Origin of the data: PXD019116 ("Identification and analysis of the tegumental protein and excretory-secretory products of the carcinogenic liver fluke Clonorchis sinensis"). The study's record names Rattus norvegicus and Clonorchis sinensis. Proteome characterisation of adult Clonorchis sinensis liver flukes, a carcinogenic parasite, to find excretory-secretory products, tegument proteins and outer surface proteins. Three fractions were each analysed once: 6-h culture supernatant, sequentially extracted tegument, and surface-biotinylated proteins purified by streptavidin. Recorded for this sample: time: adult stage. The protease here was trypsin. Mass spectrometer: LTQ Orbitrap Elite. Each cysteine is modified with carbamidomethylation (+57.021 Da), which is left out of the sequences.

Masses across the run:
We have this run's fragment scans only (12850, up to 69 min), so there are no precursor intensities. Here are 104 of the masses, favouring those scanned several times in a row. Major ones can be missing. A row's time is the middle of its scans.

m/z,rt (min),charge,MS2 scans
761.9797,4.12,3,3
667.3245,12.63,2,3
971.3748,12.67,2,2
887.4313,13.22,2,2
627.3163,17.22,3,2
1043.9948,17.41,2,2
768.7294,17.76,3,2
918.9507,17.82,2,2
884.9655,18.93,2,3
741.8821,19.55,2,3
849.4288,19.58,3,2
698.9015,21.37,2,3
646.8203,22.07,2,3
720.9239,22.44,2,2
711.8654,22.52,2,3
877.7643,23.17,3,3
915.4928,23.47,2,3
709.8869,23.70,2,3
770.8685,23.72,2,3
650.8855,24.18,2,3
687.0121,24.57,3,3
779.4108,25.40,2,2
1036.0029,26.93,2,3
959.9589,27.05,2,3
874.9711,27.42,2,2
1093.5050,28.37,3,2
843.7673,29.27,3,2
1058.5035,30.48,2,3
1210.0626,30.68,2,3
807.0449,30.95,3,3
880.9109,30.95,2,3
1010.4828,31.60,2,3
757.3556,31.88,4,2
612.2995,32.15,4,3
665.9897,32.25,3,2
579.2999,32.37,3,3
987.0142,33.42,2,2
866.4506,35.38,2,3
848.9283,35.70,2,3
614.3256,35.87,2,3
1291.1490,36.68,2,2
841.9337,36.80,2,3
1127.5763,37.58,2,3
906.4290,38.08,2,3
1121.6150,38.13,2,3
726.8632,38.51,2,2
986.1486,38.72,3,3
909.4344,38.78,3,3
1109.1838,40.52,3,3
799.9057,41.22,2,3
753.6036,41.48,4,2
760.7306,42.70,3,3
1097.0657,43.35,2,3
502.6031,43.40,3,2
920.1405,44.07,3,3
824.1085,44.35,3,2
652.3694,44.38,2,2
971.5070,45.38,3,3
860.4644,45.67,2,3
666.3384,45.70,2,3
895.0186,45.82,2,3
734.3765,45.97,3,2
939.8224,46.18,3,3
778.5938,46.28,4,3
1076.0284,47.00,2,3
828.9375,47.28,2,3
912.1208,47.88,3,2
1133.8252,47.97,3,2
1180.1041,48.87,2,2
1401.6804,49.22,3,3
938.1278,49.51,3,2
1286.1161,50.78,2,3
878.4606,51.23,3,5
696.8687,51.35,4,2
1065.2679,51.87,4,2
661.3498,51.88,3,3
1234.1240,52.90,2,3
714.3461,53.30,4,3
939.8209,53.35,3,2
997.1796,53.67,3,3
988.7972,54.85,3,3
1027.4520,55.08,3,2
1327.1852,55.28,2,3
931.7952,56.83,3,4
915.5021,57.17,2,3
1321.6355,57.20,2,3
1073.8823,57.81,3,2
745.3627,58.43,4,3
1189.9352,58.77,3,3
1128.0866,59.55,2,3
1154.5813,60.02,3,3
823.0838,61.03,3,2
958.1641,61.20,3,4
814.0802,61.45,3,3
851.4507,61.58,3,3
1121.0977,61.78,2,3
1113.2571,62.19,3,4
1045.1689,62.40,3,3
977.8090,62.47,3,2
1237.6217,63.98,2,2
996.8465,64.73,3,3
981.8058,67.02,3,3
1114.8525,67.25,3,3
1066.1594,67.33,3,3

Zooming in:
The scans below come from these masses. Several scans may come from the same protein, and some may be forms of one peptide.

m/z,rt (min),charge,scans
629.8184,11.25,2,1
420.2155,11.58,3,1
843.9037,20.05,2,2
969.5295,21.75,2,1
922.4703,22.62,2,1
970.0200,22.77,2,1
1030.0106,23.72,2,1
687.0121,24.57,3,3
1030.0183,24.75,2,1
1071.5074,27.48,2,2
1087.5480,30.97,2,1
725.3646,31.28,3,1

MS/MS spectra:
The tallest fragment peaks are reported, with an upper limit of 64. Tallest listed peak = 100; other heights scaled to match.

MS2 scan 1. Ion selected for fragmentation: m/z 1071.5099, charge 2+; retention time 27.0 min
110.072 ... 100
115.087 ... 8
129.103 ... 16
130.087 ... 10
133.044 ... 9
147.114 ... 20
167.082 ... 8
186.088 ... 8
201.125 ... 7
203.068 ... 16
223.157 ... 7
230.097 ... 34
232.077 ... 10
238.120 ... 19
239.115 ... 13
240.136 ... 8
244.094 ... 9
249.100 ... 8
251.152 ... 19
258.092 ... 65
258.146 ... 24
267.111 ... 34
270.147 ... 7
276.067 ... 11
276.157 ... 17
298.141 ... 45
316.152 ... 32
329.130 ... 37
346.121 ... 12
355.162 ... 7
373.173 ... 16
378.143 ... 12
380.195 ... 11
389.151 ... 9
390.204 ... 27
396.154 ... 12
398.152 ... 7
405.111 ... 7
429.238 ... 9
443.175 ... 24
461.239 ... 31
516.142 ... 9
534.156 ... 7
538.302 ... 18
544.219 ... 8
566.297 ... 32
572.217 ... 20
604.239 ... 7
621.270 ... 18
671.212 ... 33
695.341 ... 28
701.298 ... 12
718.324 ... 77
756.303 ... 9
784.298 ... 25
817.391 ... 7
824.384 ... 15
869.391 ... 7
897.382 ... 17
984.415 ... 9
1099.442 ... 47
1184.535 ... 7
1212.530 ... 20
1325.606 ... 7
Ions assigned: 147.114 (y1 +K) | 276.157 (y2 +E) | 390.204 (y3 +N) | 461.239 (y4 +A) | 621.270 (y5 +C) | 718.324 (y6 +P) | 817.391 (y7 +V) | 203.068 (b2 +DS) | 316.152 (b3 +L) | 429.238 (b4 +L) | 566.297 (b5 +H) | 695.341 (b6 +E) | 824.384 (b7 +E) | 984.415 (b8 +C) | 1099.442 (b9 +D) | 1212.530 (b10 +I) | 1325.606 (b11 +L) | 129.103 (y1-H2O) | 130.087 (y1-NH3) | 258.146 (y2-H2O) | 373.173 (y3-NH3) | 604.239 (y5-NH3) | 701.298 (y6-NH3) | 298.141 (b3-H2O) | 538.302 (a5) | 1184.535 (a10) | 186.088 (int. AN) | 201.125 (int. SL) | 223.157 (int. LH-CO) | 230.097 (int. PC-CO) | 232.077 (int. CA) | 239.115 (int. HE-CO) | 244.094 (int. NE) | 249.100 (int. HE-H2O) | 251.152 (int. LH) | 258.092 (int. PC) | 267.111 (int. HE) | 276.067 (int. CD) | 329.130 (int. PCA) | 346.121 (int. CAN) | 378.143 (int. HEE-H2O) | 380.195 (int. LHE) | 389.151 (int. CDI) | 396.154 (int. HEE) | 405.111 (int. ECD) | 443.175 (int. PCAN) | 534.156 (int. EECD) | 572.217 (int. PCANE) | 110.072 (Imm-H) | 133.044 (Imm-C(cam))
Rank 1: DSLLHEECDILVPCANEK (secure)

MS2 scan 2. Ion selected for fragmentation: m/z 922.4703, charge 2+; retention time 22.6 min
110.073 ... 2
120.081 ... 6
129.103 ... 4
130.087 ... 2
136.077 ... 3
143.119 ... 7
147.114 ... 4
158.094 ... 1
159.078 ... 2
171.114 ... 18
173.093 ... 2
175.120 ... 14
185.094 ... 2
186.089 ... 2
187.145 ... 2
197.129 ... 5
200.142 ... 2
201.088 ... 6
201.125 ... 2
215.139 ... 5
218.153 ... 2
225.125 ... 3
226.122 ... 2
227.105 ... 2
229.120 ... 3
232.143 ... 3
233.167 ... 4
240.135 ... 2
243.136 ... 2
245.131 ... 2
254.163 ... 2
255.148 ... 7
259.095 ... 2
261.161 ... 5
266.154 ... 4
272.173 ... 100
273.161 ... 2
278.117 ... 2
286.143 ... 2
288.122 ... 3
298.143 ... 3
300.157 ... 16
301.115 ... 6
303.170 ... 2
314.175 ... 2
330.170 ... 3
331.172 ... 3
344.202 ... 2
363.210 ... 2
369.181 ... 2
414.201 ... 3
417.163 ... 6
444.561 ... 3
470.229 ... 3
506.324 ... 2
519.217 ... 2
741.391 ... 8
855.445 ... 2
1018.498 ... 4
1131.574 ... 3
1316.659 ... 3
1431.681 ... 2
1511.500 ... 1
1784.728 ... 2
Ions assigned: 175.120 (y1 +R) | 272.173 (y2 +P) | 741.391 (y7) | 1018.498 (y9 +YN) | 1131.574 (y10 +I) | 1316.659 (y12 +GQ) | 1431.681 (y13 +D) | 171.114 (b2 +VA) | 300.157 (b3 +E) | 158.094 (y1-NH3) | 254.163 (y2-H2O) | 255.148 (y2-NH3) | 143.119 (a2) | 173.093 (int. AE-CO) | 185.094 (int. PS) | 186.089 (int. GQ) | 201.088 (int. AE) | 201.125 (int. ID-CO) | 215.139 (int. EI-CO) | 225.125 (int. EI-H2O) | 229.120 (int. ID) | 243.136 (int. EI) | 278.117 (int. YN) | 286.143 (int. IDG) | 301.115 (int. DGQ) | 314.175 (int. AEI) | 414.201 (int. IDGQ) | 470.229 (int. PSGID) | 136.077 (Imm-Y)
Rank 1: VAEIDGQIYNPSGIDPR (secure)

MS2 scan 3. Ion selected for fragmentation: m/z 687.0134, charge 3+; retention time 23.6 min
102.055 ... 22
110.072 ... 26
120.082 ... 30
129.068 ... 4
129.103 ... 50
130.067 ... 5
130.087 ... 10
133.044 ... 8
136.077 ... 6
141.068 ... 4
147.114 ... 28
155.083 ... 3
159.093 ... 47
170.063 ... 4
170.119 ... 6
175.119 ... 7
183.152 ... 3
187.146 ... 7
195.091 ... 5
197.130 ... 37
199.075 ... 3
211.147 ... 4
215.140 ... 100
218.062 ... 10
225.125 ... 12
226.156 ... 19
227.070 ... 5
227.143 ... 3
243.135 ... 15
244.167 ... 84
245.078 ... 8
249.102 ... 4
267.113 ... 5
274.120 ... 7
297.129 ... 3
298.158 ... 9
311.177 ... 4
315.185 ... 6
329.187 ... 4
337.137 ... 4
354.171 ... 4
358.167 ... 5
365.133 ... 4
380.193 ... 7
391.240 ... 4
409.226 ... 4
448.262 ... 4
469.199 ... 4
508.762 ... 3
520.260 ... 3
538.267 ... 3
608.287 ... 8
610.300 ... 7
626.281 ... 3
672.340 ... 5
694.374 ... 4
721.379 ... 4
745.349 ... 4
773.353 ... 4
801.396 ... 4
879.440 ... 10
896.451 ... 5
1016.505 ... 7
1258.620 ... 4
Ions assigned: 147.114 (y1 +K) | 244.167 (y2 +P) | 391.240 (y3 +F) | 448.262 (y4 +G) | 608.287 (y5 +C) | 721.379 (y6 +I) | 879.440 (y8 +GT) | 1016.505 (y9 +H) | 508.762 (y9++) | 1258.620 (y11 +LE) | 243.135 (b2 +EL) | 801.396 (b6) | 129.103 (y1-H2O) | 130.087 (y1-NH3) | 226.156 (y2-H2O) | 227.143 (y2-NH3) | 225.125 (b2-H2O) | 354.171 (b3-H2O) | 469.199 (b4-H2O) | 896.451 (b7-H2O) | 610.300 (b10-H2O++) | 102.055 (a1) | 215.140 (a2) | 195.091 (int. HG) | 218.062 (int. CG) | 245.078 (int. ED) | 315.185 (int. WK) | 365.133 (int. CGF) | 380.193 (int. LEH) | 110.072 (Imm-H) | 120.082 (Imm-F) | 133.044 (Imm-C(cam)) | 159.093 (Imm-W)
Rank 1: ELEDWKLEHGTICGFPK (secure)

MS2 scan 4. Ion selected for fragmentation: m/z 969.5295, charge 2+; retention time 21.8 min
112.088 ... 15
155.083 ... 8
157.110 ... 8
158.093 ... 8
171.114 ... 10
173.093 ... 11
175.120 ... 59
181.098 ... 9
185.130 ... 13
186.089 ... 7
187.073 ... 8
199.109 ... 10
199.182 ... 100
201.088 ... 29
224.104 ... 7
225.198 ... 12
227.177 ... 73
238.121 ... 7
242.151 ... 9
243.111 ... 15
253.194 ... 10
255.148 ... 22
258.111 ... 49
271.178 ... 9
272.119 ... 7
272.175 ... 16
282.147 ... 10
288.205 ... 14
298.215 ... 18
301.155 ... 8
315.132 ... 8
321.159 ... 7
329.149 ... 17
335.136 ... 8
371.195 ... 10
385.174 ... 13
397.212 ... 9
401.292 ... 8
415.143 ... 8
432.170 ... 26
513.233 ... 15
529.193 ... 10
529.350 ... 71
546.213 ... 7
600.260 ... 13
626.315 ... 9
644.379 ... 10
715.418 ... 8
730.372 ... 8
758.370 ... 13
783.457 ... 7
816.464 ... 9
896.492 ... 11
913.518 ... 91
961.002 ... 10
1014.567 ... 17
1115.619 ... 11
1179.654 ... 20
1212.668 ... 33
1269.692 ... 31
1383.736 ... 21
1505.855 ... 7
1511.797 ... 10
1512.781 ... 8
Ions assigned: 175.120 (y1 +R) | 288.205 (y2 +L) | 401.292 (y3 +I) | 529.350 (y4 +Q) | 644.379 (y5 +D) | 715.418 (y6 +A) | 816.464 (y7 +T) | 913.518 (y8 +P) | 1014.567 (y9 +T) | 1115.619 (y10 +T) | 1212.668 (y11 +P) | 1269.692 (y12 +G) | 1383.736 (y13 +N) | 1511.797 (y15 +GA) | 227.177 (b2 +LI) | 298.215 (b3 +A) | 157.110 (y1-H2O) | 158.093 (y1-NH3) | 271.178 (y2-NH3) | 896.492 (y8-NH3) | 199.182 (a2) | 155.083 (int. GP) | 171.114 (int. PT-CO) | 173.093 (int. TA) | 181.098 (int. PT-H2O) | 185.130 (int. IA) | 186.089 (int. AN) | 187.073 (int. EG) | 199.109 (int. PT) | 201.088 (int. AE) | 242.151 (int. QI) | 243.111 (int. GAN) | 258.111 (int. AEG) | 315.132 (int. ADQ) | 329.149 (int. AEGA) | 371.195 (int. IAEG) | 385.174 (int. PTAD) | 397.212 (int. PTTP) | 513.233 (int. PTADQ) | 112.088 (Imm-R-NH3)
Rank 1: LIAEGANGPTTPTADQILR (secure)
Looks chimeric with: RCDNVIPAVEGIGGQVPR [z=2] - 272.175 (y2) | 432.170 (b3) | 546.213 (b4) | 758.370 (b6) | 783.457 (y8) | 1179.654 (y12) | 1505.855 (y15)

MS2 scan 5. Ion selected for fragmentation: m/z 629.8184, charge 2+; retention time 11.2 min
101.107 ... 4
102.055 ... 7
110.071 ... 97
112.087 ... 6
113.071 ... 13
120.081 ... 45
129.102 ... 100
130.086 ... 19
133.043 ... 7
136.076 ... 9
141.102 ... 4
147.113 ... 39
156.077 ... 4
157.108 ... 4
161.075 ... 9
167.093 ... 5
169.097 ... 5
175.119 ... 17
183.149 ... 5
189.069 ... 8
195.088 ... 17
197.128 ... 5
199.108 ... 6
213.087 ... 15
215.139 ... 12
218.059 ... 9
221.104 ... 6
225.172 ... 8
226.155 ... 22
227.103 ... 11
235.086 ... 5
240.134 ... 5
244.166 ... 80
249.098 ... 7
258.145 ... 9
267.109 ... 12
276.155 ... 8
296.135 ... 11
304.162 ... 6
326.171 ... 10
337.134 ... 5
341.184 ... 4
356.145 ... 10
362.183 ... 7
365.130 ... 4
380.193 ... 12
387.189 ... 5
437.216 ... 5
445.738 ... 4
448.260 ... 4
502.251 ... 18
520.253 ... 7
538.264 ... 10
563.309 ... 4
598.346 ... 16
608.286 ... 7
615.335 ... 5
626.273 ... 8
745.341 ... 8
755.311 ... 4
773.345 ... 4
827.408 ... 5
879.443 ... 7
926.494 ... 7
Relative to scan 3, the neutral mass is about 800.40 Da lighter. The peaks in common include that scan's y1, y2, y4, y5 and y8.
Ions assigned: 147.113 (y1 +K) | 244.166 (y2 +P) | 448.260 (y4 +GF) | 608.286 (y5 +C) | 879.443 (y8 +GTI) | 380.193 (b3 +LEH) | 437.216 (b4 +G) | 538.264 (b5 +T) | 129.102 (y1-H2O) | 130.086 (y1-NH3) | 226.155 (y2-H2O) | 296.135 (y5-NH3++) | 362.183 (b3-H2O) | 520.253 (b5-H2O) | 215.139 (a2) | 167.093 (int. HG-CO) | 195.088 (int. HG) | 218.059 (int. CG) | 249.098 (int. EH-H2O) | 267.109 (int. EH) | 365.130 (int. CGF) | 101.107 (Imm-K) | 102.055 (Imm-E) | 110.071 (Imm-H) | 120.081 (Imm-F) | 133.043 (Imm-C(cam))
Rank 1: LEHGTICGFPK (secure)

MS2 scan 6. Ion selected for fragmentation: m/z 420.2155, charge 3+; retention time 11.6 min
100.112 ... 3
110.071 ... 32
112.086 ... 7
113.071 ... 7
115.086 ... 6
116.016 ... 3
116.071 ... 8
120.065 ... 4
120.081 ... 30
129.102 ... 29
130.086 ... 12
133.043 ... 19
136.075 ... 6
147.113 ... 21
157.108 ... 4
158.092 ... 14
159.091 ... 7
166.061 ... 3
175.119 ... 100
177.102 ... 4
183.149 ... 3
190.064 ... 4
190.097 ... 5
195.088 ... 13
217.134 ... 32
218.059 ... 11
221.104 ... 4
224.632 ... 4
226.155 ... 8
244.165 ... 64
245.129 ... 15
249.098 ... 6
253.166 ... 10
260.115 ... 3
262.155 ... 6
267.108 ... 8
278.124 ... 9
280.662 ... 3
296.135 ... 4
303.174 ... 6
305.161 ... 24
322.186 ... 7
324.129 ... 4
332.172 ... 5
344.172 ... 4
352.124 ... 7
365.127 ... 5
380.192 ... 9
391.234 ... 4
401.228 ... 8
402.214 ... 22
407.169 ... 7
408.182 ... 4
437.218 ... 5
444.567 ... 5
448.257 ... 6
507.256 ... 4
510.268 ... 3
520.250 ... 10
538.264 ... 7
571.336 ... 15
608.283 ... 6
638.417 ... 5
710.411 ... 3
Same neutral mass as scan 5, at another charge and at about the same time. Shared peaks include scan 5's b3, b4, b5, y1, y2, y4 and y5.
Ions assigned: 147.113 (y1 +K) | 244.165 (y2 +P) | 391.234 (y3 +F) | 448.257 (y4 +G) | 224.632 (y4++) | 608.283 (y5 +C) | 380.192 (b3 +LEH) | 437.218 (b4 +G) | 538.264 (b5 +T) | 129.102 (y1-H2O) | 130.086 (y1-NH3) | 226.155 (y2-H2O) | 296.135 (y5-NH3++) | 520.250 (b5-H2O) | 510.268 (a5) | 324.129 (int. EHG) | 365.127 (int. CGF) | 110.071 (Imm-H) | 120.081 (Imm-F) | 133.043 (Imm-C(cam))
Rank 1: LEHGTICGFPK (secure)

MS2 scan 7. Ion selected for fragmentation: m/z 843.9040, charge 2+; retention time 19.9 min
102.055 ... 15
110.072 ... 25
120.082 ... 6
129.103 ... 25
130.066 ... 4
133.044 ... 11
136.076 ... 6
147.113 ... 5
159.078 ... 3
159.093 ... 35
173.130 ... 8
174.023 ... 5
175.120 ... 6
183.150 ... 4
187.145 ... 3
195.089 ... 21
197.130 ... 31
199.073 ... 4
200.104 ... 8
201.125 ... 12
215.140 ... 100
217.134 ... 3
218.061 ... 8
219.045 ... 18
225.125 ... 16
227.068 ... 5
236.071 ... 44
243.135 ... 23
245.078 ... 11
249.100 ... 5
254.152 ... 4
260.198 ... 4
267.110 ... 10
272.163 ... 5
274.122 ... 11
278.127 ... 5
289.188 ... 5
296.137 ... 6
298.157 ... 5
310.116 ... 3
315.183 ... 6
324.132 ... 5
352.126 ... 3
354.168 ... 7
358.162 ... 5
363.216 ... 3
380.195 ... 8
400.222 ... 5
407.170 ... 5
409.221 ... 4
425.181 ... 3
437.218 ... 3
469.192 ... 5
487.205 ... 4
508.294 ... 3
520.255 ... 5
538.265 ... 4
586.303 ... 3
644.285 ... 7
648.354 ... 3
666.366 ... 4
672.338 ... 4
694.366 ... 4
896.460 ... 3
Ions assigned: 236.071 (y2 +CG) | 644.285 (y6) | 243.135 (b2 +EL) | 487.205 (b4 +ED) | 218.061 (y2-H2O) | 225.125 (b2-H2O) | 354.168 (b3-H2O) | 469.192 (b4-H2O) | 896.460 (b7-H2O) | 102.055 (a1) | 215.140 (a2) | 159.078 (int. GT) | 195.089 (int. HG) | 227.068 (int. ED-H2O) | 245.078 (int. ED) | 249.100 (int. EH-H2O) | 254.152 (int. GTI-H2O) | 267.110 (int. EH) | 272.163 (int. GTI) | 274.122 (int. IC) | 278.127 (int. HGT-H2O) | 296.137 (int. HGT) | 315.183 (int. WK) | 324.132 (int. EHG) | 358.162 (int. LED) | 380.195 (int. LEH) | 409.221 (int. HGTI) | 425.181 (int. EHGT) | 437.218 (int. LEHG) | 110.072 (Imm-H) | 133.044 (Imm-C(cam)) | 159.093 (Imm-W)
Rank 1: ELEDWKLEHGTICG (uncertain)

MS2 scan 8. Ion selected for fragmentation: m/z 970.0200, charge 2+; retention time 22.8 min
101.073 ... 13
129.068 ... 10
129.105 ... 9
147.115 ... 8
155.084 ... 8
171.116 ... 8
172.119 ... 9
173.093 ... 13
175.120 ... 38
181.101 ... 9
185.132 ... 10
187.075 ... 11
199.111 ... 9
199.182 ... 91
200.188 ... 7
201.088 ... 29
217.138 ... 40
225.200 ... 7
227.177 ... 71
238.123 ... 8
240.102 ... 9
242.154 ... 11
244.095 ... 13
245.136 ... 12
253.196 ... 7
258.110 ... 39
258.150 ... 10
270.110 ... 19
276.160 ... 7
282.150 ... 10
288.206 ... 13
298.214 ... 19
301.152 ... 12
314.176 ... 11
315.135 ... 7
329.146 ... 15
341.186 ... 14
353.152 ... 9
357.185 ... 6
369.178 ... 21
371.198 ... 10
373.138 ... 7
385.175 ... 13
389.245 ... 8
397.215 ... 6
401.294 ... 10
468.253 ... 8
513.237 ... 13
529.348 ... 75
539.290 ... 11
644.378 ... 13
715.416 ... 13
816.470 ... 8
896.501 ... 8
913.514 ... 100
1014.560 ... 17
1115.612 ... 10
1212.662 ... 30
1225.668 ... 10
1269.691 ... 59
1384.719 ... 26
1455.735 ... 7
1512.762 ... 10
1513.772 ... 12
Against scan 4, the neutral mass is about 0.98 Da heavier. Shared peaks include that scan's y5, y6, y7, y8, y9, y10, y11 and y12. Shifted by that mass: that scan's y13 to 1384.719, y15 to 1512.762.
Ions assigned: 175.120 (y1 +R) | 288.206 (y2 +L) | 401.294 (y3 +I) | 529.348 (y4 +Q) | 644.378 (y5 +D) | 715.416 (y6 +A) | 816.470 (y7 +T) | 913.514 (y8 +P) | 1014.560 (y9 +T) | 1115.612 (y10 +T) | 1212.662 (y11 +P) | 1269.691 (y12 +G) | 1384.719 (y13 +N(deam)) | 1455.735 (y14 +A) | 1512.762 (y15 +G) | 227.177 (b2 +LI) | 298.214 (b3 +A) | 896.501 (y8-NH3) | 199.182 (a2) | 129.068 (int. GA) | 155.084 (int. GP) | 173.093 (int. TA) | 187.075 (int. EG) | 201.088 (int. AE) | 244.095 (int. DQ) | 258.110 (int. AEG) | 270.110 (int. N(deam)GP) | 329.146 (int. AEGA) | 371.198 (int. IAEG) | 373.138 (int. EGAN(deam)) | 385.175 (int. PTAD) | 513.237 (int. PTADQ) | 101.073 (Imm-Q) | 1513.772 (y15 M+1)
Rank 1: LIAEGAN(deam)GPTTPTADQILR (secure)

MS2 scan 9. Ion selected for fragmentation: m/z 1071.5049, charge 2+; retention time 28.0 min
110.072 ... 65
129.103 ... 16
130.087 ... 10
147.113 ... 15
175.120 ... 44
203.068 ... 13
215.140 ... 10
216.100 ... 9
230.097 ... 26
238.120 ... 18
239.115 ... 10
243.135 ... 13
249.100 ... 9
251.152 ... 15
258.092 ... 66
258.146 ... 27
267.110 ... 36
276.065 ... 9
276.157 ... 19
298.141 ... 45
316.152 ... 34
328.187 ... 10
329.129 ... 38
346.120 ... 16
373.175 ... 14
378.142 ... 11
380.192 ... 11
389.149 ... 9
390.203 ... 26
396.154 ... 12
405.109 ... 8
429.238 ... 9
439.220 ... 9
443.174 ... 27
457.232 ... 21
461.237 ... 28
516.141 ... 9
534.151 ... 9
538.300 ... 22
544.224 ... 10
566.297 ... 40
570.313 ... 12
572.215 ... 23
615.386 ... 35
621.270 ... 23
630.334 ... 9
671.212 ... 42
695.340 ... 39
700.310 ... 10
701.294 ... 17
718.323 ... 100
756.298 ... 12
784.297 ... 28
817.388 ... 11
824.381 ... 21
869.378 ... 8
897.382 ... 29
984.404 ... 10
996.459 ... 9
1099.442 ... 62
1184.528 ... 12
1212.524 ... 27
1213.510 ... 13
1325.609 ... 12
The same precursor as scan 1. The peaks in common include scan 1's b11, y1, y2, y3, y4, y5, y6 and y7.
Ions assigned: 147.113 (y1 +K) | 276.157 (y2 +E) | 390.203 (y3 +N) | 461.237 (y4 +A) | 621.270 (y5 +C) | 718.323 (y6 +P) | 817.388 (y7 +V) | 203.068 (b2 +DS) | 316.152 (b3 +L) | 429.238 (b4 +L) | 566.297 (b5 +H) | 695.340 (b6 +E) | 824.381 (b7 +E) | 1099.442 (b9 +CD) | 1212.524 (b10 +I) | 1325.609 (b11 +L) | 129.103 (y1-H2O) | 130.087 (y1-NH3) | 258.146 (y2-H2O) | 373.175 (y3-NH3) | 700.310 (y6-H2O) | 701.294 (y6-NH3) | 298.141 (b3-H2O) | 538.300 (a5) | 1184.528 (a10) | 230.097 (int. PC-CO) | 239.115 (int. HE-CO) | 249.100 (int. HE-H2O) | 251.152 (int. LH) | 258.092 (int. PC) | 267.110 (int. HE) | 276.065 (int. CD) | 329.129 (int. PCA) | 346.120 (int. CAN) | 378.142 (int. HEE-H2O) | 380.192 (int. LHE) | 389.149 (int. CDI) | 396.154 (int. HEE) | 405.109 (int. ECD) | 443.174 (int. PCAN) | 534.151 (int. EECD) | 572.215 (int. PCANE) | 110.072 (Imm-H)
Rank 1: DSLLHEECDILVPCANEK (secure)

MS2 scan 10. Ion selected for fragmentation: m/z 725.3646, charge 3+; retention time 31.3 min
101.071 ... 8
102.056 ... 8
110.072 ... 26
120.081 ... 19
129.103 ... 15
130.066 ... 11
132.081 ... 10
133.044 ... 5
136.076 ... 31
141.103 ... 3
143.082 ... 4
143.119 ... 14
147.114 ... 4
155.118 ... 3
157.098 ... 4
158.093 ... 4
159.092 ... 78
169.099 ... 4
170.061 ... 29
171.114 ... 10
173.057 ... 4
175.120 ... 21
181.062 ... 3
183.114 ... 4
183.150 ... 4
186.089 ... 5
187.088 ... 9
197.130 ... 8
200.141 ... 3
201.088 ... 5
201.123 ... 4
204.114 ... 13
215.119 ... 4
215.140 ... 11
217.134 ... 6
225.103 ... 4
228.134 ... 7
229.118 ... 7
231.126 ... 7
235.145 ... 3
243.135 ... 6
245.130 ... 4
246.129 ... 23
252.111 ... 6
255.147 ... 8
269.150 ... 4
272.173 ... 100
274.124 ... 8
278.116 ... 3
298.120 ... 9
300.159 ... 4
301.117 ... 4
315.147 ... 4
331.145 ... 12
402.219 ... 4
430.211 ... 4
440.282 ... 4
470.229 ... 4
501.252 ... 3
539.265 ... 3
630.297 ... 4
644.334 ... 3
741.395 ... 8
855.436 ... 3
Relative to scan 2, this peptide measures about 330.15 Da heavier. Recurring here: that scan's y1, y2 and y7. Shifted by that mass: that scan's b2 to 501.252 (b5 here), b3 to 630.297 (b6 here).
Ions assigned: 175.120 (y1 +R) | 272.173 (y2 +P) | 644.334 (y6) | 741.395 (y7 +P) | 855.436 (y8 +N) | 274.124 (b2 +CI) | 331.145 (b3 +G) | 430.211 (b4 +V) | 501.252 (b5 +A) | 630.297 (b6 +E) | 158.093 (y1-NH3) | 255.147 (y2-NH3) | 133.044 (a1) | 246.129 (a2) | 402.219 (a4) | 228.134 (int. GVA) | 300.159 (int. VAE) | 301.117 (int. DGQ) | 470.229 (int. PSGID) | 101.071 (Imm-Q) | 102.056 (Imm-E) | 136.076 (Imm-Y)
Rank 1: CIGVAEIDGQIYNPSGIDPR (secure)

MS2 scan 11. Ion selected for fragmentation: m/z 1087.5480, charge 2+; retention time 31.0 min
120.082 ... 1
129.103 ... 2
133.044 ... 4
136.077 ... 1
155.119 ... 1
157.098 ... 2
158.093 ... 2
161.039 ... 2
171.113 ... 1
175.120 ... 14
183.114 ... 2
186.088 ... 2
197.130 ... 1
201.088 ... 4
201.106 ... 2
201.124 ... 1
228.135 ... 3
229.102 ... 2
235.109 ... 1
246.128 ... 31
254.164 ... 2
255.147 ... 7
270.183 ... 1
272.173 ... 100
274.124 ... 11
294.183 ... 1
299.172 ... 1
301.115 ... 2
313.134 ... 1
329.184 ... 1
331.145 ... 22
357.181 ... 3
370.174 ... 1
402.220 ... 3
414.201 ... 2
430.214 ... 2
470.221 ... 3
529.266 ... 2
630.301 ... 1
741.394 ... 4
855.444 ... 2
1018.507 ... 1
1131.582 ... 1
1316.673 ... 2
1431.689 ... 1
The same neutral mass as scan 10, in a different charge state and at about the same time. The peaks in common include that scan's b2, b3, b4, b6, y1, y2, y7 and y8.
Ions assigned: 175.120 (y1 +R) | 272.173 (y2 +P) | 741.394 (y7) | 855.444 (y8 +N) | 1018.507 (y9 +Y) | 1131.582 (y10 +I) | 1316.673 (y12 +GQ) | 1431.689 (y13 +D) | 274.124 (b2 +CI) | 331.145 (b3 +G) | 430.214 (b4 +V) | 630.301 (b6 +AE) | 158.093 (y1-NH3) | 254.164 (y2-H2O) | 255.147 (y2-NH3) | 370.174 (y3-NH3) | 313.134 (b3-H2O) | 133.044 (a1) | 246.128 (a2) | 402.220 (a4) | 129.103 (int. GV-CO) | 157.098 (int. GV) | 171.113 (int. IG) | 186.088 (int. GQ) | 201.088 (int. AE) | 228.135 (int. GVA) | 270.183 (int. IGV) | 299.172 (int. GQI) | 301.115 (int. DGQ) | 357.181 (int. GVAE) | 414.201 (int. IDGQ) | 136.077 (Imm-Y)
Rank 1: CIGVAEIDGQIYNPSGIDPR (secure)

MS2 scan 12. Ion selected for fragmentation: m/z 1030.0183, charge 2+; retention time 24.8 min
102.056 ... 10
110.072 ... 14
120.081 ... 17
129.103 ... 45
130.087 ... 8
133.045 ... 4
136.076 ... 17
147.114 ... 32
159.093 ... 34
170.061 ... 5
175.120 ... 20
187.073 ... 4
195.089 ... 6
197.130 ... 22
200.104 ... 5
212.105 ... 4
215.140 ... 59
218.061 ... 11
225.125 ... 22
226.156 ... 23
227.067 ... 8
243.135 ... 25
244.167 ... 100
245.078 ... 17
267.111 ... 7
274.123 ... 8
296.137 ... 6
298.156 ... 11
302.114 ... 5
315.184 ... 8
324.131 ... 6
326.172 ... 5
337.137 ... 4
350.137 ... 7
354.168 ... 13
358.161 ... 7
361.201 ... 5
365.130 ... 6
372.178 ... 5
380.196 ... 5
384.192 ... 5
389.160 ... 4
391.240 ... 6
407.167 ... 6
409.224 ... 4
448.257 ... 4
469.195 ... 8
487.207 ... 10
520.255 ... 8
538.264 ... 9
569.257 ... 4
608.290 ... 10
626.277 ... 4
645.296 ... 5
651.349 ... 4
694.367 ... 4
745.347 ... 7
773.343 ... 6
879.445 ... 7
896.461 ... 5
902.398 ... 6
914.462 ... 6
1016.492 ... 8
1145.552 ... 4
Same neutral mass as scan 3, in a different charge state. Recurring here: scan 3's b2, y1, y2, y3, y4, y5, y8 and y9.
Ions assigned: 147.114 (y1 +K) | 244.167 (y2 +P) | 391.240 (y3 +F) | 448.257 (y4 +G) | 608.290 (y5 +C) | 879.445 (y8 +GTI) | 1016.492 (y9 +H) | 1145.552 (y10 +E) | 243.135 (b2 +EL) | 372.178 (b3 +E) | 487.207 (b4 +D) | 914.462 (b7 +WKL) | 129.103 (y1-H2O) | 130.087 (y1-NH3) | 226.156 (y2-H2O) | 225.125 (b2-H2O) | 354.168 (b3-H2O) | 469.195 (b4-H2O) | 896.461 (b7-H2O) | 102.056 (a1) | 215.140 (a2) | 195.089 (int. HG) | 218.061 (int. CG) | 227.067 (int. ED-H2O) | 245.078 (int. ED) | 267.111 (int. EH) | 274.123 (int. IC) | 296.137 (int. HGT) | 302.114 (int. DW) | 315.184 (int. WK) | 324.131 (int. EHG) | 358.161 (int. LED) | 365.130 (int. CGF) | 380.196 (int. LEH) | 409.224 (int. HGTI) | 110.072 (Imm-H) | 120.081 (Imm-F) | 133.045 (Imm-C(cam)) | 159.093 (Imm-W)
Rank 1: ELEDWKLEHGTICGFPK (secure)

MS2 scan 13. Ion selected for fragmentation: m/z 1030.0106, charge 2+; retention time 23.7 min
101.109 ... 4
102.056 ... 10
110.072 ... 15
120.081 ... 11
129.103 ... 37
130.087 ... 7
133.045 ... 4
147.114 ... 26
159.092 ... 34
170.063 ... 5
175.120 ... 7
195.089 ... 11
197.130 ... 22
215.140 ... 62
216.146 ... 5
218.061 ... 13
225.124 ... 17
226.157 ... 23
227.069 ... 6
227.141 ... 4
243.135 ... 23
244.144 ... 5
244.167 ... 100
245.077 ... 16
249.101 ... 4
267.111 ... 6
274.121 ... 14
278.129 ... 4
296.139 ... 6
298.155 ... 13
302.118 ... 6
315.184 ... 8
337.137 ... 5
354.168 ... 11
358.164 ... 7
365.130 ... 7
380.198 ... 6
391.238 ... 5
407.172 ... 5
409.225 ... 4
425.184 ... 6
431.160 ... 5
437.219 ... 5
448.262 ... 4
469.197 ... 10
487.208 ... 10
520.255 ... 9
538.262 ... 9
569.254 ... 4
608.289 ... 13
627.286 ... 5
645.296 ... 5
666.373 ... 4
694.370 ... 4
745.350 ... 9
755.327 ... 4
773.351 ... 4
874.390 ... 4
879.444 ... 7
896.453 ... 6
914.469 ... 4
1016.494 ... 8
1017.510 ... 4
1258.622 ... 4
The same neutral mass as scan 3, at another charge and at about the same time. The peaks in common include that scan's y1, y2, y3, y4, y5, y8, y9 and y11.
Ions assigned: 147.114 (y1 +K) | 244.167 (y2 +P) | 391.238 (y3 +F) | 448.262 (y4 +G) | 608.289 (y5 +C) | 879.444 (y8 +GTI) | 1016.494 (y9 +H) | 1258.622 (y11 +LE) | 243.135 (b2 +EL) | 487.208 (b4 +ED) | 914.469 (b7 +WKL) | 129.103 (y1-H2O) | 130.087 (y1-NH3) | 226.157 (y2-H2O) | 227.141 (y2-NH3) | 225.124 (b2-H2O) | 354.168 (b3-H2O) | 469.197 (b4-H2O) | 896.453 (b7-H2O) | 102.056 (a1) | 215.140 (a2) | 195.089 (int. HG) | 218.061 (int. CG) | 227.069 (int. ED-H2O) | 245.077 (int. ED) | 249.101 (int. EH-H2O) | 267.111 (int. EH) | 274.121 (int. IC) | 296.139 (int. HGT) | 315.184 (int. WK) | 358.164 (int. LED) | 365.130 (int. CGF) | 380.198 (int. LEH) | 425.184 (int. EHGT) | 431.160 (int. EDW) | 437.219 (int. LEHG) | 101.109 (Imm-K) | 110.072 (Imm-H) | 120.081 (Imm-F) | 133.045 (Imm-C(cam)) | 159.092 (Imm-W) | 216.146 (a2 M+1)
Rank 1: ELEDWKLEHGTICGFPK (secure)

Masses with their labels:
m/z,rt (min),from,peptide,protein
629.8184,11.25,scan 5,LEHGTICGFPK,glutamate dehydrogenase [NAD(P)(+)] (G7YLC0)
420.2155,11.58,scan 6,LEHGTICGFPK,glutamate dehydrogenase [NAD(P)(+)] (G7YLC0)
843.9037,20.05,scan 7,ELEDWKLEHGTICG (uncertain),"glutamate dehydrogenase [NAD(P)(+)] (G7YLC0), if the peptide is right"
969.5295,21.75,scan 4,LIAEGANGPTTPTADQILR,glutamate dehydrogenase [NAD(P)(+)] (G7YLC0)
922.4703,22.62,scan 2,VAEIDGQIYNPSGIDPR,glutamate dehydrogenase [NAD(P)(+)] (G7YLC0)
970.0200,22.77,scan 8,LIAEGAN(deam)GPTTPTADQILR,glutamate dehydrogenase [NAD(P)(+)] (G7YLC0)
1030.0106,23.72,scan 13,ELEDWKLEHGTICGFPK,glutamate dehydrogenase [NAD(P)(+)] (G7YLC0)
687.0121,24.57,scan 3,ELEDWKLEHGTICGFPK,glutamate dehydrogenase [NAD(P)(+)] (G7YLC0)
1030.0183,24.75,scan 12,ELEDWKLEHGTICGFPK,glutamate dehydrogenase [NAD(P)(+)] (G7YLC0)
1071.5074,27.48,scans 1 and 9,DSLLHEECDILVPCANEK,glutamate dehydrogenase [NAD(P)(+)] (G7YLC0)
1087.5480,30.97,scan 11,CIGVAEIDGQIYNPSGIDPR,glutamate dehydrogenase [NAD(P)(+)] (G7YLC0)
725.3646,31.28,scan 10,CIGVAEIDGQIYNPSGIDPR,glutamate dehydrogenase [NAD(P)(+)] (G7YLC0)

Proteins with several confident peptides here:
- Scans 1, 2, 3, 4, 5, 6, 8, 9, 10, 11, 12 and 13: 6 peptides of glutamate dehydrogenase [NAD(P)(+)] (CLF_110991, G7YLC0). These scans cover residues 322-358, 365-382 and 396-414 of its 551 residues. Scan 7 may belong here too.